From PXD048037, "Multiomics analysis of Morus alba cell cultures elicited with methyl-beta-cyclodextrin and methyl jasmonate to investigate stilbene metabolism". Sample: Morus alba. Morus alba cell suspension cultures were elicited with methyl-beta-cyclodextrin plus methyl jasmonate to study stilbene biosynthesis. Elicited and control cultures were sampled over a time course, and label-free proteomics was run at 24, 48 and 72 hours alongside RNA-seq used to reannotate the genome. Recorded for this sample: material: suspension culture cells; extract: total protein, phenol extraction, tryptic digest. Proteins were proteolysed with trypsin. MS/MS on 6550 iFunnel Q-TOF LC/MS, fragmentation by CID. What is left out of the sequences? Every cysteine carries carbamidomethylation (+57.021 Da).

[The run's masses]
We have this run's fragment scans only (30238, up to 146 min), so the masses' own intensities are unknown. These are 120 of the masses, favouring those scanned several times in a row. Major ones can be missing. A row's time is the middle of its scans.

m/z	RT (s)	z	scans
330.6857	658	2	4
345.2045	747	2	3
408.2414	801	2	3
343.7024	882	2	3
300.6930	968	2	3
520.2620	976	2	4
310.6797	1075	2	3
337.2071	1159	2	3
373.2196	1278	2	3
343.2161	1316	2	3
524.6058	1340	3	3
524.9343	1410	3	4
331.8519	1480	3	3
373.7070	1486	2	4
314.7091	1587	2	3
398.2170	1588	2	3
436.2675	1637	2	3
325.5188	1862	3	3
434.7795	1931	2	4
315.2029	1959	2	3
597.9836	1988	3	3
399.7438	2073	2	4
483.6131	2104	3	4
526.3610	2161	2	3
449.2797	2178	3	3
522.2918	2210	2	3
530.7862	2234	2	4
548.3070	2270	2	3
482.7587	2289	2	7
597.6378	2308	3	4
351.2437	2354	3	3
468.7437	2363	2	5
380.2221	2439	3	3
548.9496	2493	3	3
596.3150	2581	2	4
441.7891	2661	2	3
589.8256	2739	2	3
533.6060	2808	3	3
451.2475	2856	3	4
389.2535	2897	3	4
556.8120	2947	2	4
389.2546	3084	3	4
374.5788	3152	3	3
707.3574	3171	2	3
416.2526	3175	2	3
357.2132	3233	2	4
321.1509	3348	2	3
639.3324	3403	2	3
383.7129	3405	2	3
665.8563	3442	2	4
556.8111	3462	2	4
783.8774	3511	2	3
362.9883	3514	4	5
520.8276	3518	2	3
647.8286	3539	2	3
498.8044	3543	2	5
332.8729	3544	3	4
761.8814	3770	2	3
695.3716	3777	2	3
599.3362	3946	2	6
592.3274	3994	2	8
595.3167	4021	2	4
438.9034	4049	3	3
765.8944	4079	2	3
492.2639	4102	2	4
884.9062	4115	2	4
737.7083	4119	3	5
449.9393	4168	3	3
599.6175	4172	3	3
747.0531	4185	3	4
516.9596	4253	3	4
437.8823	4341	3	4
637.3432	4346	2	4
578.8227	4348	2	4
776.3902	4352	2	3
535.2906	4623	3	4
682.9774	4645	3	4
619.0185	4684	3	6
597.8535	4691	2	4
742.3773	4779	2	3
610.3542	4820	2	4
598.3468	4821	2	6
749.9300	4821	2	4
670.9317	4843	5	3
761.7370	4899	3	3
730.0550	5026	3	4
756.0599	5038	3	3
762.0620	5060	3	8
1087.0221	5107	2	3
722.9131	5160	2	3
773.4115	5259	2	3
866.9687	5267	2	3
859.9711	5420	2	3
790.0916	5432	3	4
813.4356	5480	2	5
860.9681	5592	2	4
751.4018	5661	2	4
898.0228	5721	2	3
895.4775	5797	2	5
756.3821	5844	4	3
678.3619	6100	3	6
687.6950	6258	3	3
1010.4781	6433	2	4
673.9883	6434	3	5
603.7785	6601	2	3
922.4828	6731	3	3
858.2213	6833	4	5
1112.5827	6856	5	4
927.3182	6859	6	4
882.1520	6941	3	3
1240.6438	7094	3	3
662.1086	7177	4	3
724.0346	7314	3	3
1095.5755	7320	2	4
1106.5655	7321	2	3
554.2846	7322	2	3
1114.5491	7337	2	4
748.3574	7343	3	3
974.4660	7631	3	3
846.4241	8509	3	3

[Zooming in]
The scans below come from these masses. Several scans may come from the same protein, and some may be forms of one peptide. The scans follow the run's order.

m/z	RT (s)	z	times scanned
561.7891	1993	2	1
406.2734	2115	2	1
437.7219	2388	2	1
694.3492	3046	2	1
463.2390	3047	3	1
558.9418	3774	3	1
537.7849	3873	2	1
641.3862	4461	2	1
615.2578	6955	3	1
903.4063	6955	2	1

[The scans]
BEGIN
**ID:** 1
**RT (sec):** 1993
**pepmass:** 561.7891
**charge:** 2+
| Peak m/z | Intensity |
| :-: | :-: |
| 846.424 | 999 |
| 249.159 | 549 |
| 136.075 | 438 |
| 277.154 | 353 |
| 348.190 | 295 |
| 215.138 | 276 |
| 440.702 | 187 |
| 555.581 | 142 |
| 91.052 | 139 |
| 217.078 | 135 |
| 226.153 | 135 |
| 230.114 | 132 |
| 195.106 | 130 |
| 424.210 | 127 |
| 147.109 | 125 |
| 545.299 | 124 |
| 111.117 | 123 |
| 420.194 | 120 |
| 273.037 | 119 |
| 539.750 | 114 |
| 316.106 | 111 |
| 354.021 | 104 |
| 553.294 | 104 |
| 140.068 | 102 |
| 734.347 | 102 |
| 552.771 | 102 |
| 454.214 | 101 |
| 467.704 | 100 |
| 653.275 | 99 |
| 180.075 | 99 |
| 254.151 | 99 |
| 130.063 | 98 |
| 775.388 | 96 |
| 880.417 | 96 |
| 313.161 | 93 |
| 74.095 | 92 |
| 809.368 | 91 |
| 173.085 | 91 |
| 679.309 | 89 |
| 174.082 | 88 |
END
Fragment matches: 545.30 y4 | 775.39 y6 +TE | 846.42 y7 +A | 277.15 b2 +YL | 348.19 b3 +A | 249.16 a2 | 136.08 Imm-Y
Peptide call: YLATEEQIR (highly likely)
Source protein: DnaJ homolog subfamily C member 2 (L484_007449, W9RMT1, Morus notabilis)

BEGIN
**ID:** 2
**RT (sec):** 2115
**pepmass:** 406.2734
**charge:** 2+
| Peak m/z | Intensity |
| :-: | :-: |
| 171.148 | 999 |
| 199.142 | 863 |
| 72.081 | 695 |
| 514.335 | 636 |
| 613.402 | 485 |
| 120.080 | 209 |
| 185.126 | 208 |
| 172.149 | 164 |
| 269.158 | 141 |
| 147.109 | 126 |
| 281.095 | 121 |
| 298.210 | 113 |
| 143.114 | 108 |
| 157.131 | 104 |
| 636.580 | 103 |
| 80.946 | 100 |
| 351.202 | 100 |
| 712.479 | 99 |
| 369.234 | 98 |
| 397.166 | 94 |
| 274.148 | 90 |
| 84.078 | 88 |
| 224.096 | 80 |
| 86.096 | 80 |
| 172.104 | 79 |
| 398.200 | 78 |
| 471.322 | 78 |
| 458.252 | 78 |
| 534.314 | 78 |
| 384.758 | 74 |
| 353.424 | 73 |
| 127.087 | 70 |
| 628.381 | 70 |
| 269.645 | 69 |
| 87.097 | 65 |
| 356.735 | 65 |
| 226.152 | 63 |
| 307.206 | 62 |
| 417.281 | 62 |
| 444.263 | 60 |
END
Fragment matches: 417.28 y3 +K(carb)VK | 514.34 y4 +P | 613.40 y5 +V | 307.21 y5++ | 712.48 y6 +V | 356.74 y6++ | 199.14 b2 +VV | 298.21 b3 +V | 171.15 a2 | 72.08 Imm-V | 172.15 a2 isotope
Peptide call: VVVPK(carb)VK (about even); else VVVPKVK(carb) (less likely)
Source protein: SHSP domain-containing protein (L484_001270, W9T1J8, Morus notabilis)

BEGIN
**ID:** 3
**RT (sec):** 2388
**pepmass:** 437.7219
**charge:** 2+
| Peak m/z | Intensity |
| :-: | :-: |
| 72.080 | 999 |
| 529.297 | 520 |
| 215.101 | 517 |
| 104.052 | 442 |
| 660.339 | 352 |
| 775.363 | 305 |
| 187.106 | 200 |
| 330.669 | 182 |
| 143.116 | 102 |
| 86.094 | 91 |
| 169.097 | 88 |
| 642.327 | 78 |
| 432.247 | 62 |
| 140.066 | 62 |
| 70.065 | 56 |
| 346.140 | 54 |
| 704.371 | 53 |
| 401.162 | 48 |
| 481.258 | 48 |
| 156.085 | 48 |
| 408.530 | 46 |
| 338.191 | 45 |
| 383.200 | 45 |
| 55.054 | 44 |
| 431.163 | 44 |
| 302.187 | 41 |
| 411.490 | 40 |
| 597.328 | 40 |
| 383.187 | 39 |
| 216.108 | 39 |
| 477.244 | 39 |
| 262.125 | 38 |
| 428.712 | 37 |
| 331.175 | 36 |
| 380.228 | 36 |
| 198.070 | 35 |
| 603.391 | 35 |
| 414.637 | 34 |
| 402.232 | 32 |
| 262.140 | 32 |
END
Fragment matches: 262.14 y2 +DK | 432.25 y4 +GL | 529.30 y5 +P | 660.34 y6 +M | 330.67 y6++ | 775.36 y7 +D | 215.10 b2 +VD | 346.14 b3 +M | 642.33 y6-H2O | 187.11 a2 | 428.71 p-H2O++ | 70.07 Imm-P | 72.08 Imm-V | 86.09 Imm-L/I | 104.05 Imm-M
Peptide call: VDMPGLDK (almost certain)
Source protein: SHSP domain-containing protein (L484_001270, W9T1J8, Morus notabilis)

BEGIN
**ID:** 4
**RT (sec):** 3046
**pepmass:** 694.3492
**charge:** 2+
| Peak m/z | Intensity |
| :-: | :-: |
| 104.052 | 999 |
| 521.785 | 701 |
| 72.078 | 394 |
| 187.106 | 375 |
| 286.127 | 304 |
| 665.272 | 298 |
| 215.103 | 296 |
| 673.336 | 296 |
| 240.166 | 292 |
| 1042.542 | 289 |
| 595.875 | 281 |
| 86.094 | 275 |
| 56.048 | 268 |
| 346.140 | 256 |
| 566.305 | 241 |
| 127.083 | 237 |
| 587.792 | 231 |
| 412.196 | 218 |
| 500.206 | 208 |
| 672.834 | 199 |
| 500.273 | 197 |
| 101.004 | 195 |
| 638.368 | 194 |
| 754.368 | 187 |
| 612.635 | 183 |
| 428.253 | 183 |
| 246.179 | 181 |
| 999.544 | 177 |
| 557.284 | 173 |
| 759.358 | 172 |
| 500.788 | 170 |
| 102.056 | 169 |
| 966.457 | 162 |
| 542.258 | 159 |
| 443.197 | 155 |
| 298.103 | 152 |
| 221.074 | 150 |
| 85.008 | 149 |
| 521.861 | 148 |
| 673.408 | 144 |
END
Fragment matches: nothing assigned
Peptide call: unknown

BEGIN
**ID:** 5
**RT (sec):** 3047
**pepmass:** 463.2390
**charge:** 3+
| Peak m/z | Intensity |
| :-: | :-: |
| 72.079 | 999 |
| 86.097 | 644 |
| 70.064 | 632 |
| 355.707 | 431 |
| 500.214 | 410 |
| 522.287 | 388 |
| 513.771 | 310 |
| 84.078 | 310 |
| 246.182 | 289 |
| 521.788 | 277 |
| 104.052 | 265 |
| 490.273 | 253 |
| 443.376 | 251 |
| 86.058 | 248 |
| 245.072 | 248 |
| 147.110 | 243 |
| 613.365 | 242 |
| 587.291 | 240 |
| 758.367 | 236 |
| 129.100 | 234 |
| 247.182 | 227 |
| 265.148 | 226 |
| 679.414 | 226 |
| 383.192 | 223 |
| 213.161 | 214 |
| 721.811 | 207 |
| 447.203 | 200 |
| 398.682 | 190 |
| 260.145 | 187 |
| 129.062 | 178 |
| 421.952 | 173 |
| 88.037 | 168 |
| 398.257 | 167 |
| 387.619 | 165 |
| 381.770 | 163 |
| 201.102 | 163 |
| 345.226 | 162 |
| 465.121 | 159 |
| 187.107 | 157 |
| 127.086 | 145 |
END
Fragment matches: nothing assigned
Peptide call: no confident match

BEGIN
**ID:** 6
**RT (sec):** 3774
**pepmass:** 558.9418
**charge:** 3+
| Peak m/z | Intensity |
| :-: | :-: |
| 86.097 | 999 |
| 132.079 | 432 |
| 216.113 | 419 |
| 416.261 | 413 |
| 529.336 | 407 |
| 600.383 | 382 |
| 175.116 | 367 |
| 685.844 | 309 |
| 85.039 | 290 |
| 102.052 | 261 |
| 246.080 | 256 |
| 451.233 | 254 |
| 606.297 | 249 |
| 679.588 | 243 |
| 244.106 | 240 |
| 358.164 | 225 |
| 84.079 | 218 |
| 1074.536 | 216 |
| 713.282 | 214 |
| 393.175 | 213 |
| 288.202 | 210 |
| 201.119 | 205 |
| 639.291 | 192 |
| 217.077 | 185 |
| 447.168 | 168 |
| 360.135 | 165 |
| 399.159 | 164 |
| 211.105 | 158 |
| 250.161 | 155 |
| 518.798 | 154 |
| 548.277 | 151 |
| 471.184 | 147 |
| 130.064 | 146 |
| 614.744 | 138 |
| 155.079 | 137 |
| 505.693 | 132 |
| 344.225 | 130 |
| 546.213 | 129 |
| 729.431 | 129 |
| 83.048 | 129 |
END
Fragment matches: 175.12 y1 +R | 288.20 y2 +L | 416.26 y3 +Q | 529.34 y4 +L | 600.38 y5 +A | 729.43 y6 +E | 1074.54 y9 +ETD | 244.11 b2 +GW | 713.28 b6-NH3 | 216.11 a2 | 86.10 Imm-L/I
Peptide call: GWDAK(carb)ETDEALQLR (highly likely)
Source protein: SHSP domain-containing protein (L484_001270, W9T1J8, Morus notabilis)

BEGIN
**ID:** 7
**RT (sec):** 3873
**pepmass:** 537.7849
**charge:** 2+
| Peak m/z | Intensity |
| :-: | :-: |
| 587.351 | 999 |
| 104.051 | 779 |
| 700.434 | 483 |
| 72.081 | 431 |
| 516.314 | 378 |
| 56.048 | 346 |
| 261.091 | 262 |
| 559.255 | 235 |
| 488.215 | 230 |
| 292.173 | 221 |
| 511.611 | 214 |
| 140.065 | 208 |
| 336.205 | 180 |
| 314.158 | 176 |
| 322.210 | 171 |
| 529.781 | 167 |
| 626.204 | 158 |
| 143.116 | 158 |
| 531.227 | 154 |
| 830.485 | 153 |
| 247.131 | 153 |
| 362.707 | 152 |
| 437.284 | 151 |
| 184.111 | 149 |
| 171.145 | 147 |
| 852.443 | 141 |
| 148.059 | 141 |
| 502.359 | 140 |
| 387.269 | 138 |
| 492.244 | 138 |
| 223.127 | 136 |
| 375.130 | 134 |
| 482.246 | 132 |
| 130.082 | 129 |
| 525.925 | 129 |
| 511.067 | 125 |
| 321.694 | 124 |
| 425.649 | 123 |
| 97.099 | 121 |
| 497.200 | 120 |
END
Fragment matches: 387.27 y3 +VLR | 516.31 y4 +E | 587.35 y5 +A | 700.43 y6 +I | 375.13 b4 | 488.22 b5 +I | 559.26 b6 +A | 261.09 internal ME | 72.08 Imm-V | 104.05 Imm-M
Peptide call: GGMEIAEVLR (highly likely)
Source protein: DnaJ homolog subfamily C member 2 (L484_007449, W9RMT1, Morus notabilis)

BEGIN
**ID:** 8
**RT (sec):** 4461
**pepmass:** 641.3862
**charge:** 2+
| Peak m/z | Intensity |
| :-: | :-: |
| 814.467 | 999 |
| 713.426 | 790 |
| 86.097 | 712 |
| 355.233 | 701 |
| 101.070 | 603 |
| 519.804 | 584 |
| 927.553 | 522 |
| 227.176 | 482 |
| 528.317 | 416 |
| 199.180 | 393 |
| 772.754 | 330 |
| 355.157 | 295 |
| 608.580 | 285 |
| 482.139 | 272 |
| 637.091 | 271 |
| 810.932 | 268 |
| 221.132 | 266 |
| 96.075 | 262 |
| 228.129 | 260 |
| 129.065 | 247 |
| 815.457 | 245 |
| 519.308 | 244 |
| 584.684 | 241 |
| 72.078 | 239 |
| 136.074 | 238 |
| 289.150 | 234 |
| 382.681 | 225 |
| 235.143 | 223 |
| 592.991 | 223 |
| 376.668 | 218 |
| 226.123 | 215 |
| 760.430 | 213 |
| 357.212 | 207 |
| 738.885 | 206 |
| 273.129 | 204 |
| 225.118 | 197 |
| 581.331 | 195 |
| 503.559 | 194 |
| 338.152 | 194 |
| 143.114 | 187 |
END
Fragment matches: 713.43 y6 | 357.21 y6++ | 814.47 y7 +T | 927.55 y8 +L | 528.32 y9++ +Q | 227.18 b2 +LL | 355.23 b3 +Q | 519.31 y9-H2O++ | 519.80 y9-NH3++ | 199.18 a2 | 72.08 Imm-V | 86.10 Imm-L/I | 101.07 Imm-Q
Peptide call: LLQLTPEQVLK (highly likely)
Source protein: COP9 signalosome complex subunit 7 (L484_021852, W9QI01, Morus notabilis)

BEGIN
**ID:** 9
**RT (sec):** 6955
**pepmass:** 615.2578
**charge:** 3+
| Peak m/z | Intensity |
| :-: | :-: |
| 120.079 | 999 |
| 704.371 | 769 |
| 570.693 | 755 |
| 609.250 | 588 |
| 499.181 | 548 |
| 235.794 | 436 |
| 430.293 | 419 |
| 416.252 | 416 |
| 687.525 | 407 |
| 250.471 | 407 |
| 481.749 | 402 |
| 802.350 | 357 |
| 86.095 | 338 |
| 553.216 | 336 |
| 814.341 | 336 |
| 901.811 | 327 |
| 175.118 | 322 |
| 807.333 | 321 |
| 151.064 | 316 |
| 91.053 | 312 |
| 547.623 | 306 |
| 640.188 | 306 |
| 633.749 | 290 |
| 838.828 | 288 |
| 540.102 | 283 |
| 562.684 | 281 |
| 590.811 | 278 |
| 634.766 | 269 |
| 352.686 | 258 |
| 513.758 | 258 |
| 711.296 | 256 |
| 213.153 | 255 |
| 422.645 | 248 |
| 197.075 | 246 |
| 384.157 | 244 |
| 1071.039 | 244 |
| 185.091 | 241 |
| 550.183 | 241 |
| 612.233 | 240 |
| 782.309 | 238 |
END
Fragment matches: nothing assigned
Peptide call: unassigned

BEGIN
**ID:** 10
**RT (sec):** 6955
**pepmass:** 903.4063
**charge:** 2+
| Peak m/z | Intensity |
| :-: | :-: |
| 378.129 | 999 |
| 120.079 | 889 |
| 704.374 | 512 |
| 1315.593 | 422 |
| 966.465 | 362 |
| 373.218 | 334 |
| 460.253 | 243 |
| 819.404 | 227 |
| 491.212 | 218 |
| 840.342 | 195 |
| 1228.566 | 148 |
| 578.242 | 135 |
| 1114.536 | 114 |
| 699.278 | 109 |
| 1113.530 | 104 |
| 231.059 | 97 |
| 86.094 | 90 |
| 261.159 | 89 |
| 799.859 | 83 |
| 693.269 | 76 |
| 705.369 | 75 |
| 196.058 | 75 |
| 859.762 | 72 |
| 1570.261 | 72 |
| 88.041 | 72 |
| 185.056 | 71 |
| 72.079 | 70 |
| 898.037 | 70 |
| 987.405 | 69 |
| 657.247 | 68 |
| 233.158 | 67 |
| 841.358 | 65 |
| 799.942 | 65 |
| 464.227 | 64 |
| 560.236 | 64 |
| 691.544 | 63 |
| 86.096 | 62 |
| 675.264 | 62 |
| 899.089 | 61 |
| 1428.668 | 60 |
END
Fragment matches: 373.22 y3 +PTR | 460.25 y4 +S | 704.37 y6 +PF | 819.40 y7 +D | 966.47 y8 +F | 1113.53 y9 +F | 1228.57 y10 +D | 1315.59 y11 +S | 1428.67 y12 +L | 231.06 b2 +DD | 378.13 b3 +F | 491.21 b4 +L | 578.24 b5 +S | 693.27 b6 +D | 840.34 b7 +F | 987.41 b8 +F | 560.24 b5-H2O | 675.26 b6-H2O | 261.16 internal FL | 86.10 Imm-L/I | 120.08 Imm-F | 1114.54 y9 isotope
Peptide call: DDFLSDFFDPFSPTR (almost certain)
Source protein: SHSP domain-containing protein (L484_001270, W9T1J8, Morus notabilis)

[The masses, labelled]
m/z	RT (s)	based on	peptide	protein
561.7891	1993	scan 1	YLATEEQIR	DnaJ homolog subfamily C member 2 (W9RMT1)
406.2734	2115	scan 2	VVVPK(carb)VK (site uncertain)	SHSP domain-containing protein (W9T1J8)
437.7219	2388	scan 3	VDMPGLDK	SHSP domain-containing protein (W9T1J8)
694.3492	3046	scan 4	not assigned	-
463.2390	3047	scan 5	not assigned	-
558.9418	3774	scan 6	GWDAK(carb)ETDEALQLR	SHSP domain-containing protein (W9T1J8)
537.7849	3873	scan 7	GGMEIAEVLR	DnaJ homolog subfamily C member 2 (W9RMT1)
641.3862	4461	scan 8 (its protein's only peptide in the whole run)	LLQLTPEQVLK	COP9 signalosome complex subunit 7 (W9QI01) (rests on one peptide)
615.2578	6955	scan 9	not assigned	-
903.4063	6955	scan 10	DDFLSDFFDPFSPTR	SHSP domain-containing protein (W9T1J8)

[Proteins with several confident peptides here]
- Scans 1 and 7: 2 peptides of DnaJ homolog subfamily C member 2 (L484_007449, W9RMT1, Morus notabilis). These scans cover residues 108-116 and 410-419 of its 651 residues.
- Scans 2, 3, 6 and 10: 4 peptides of SHSP domain-containing protein (L484_001270, W9T1J8, Morus notabilis). These scans cover residues 73-87, 119-140 and 198-204 of its 217 residues.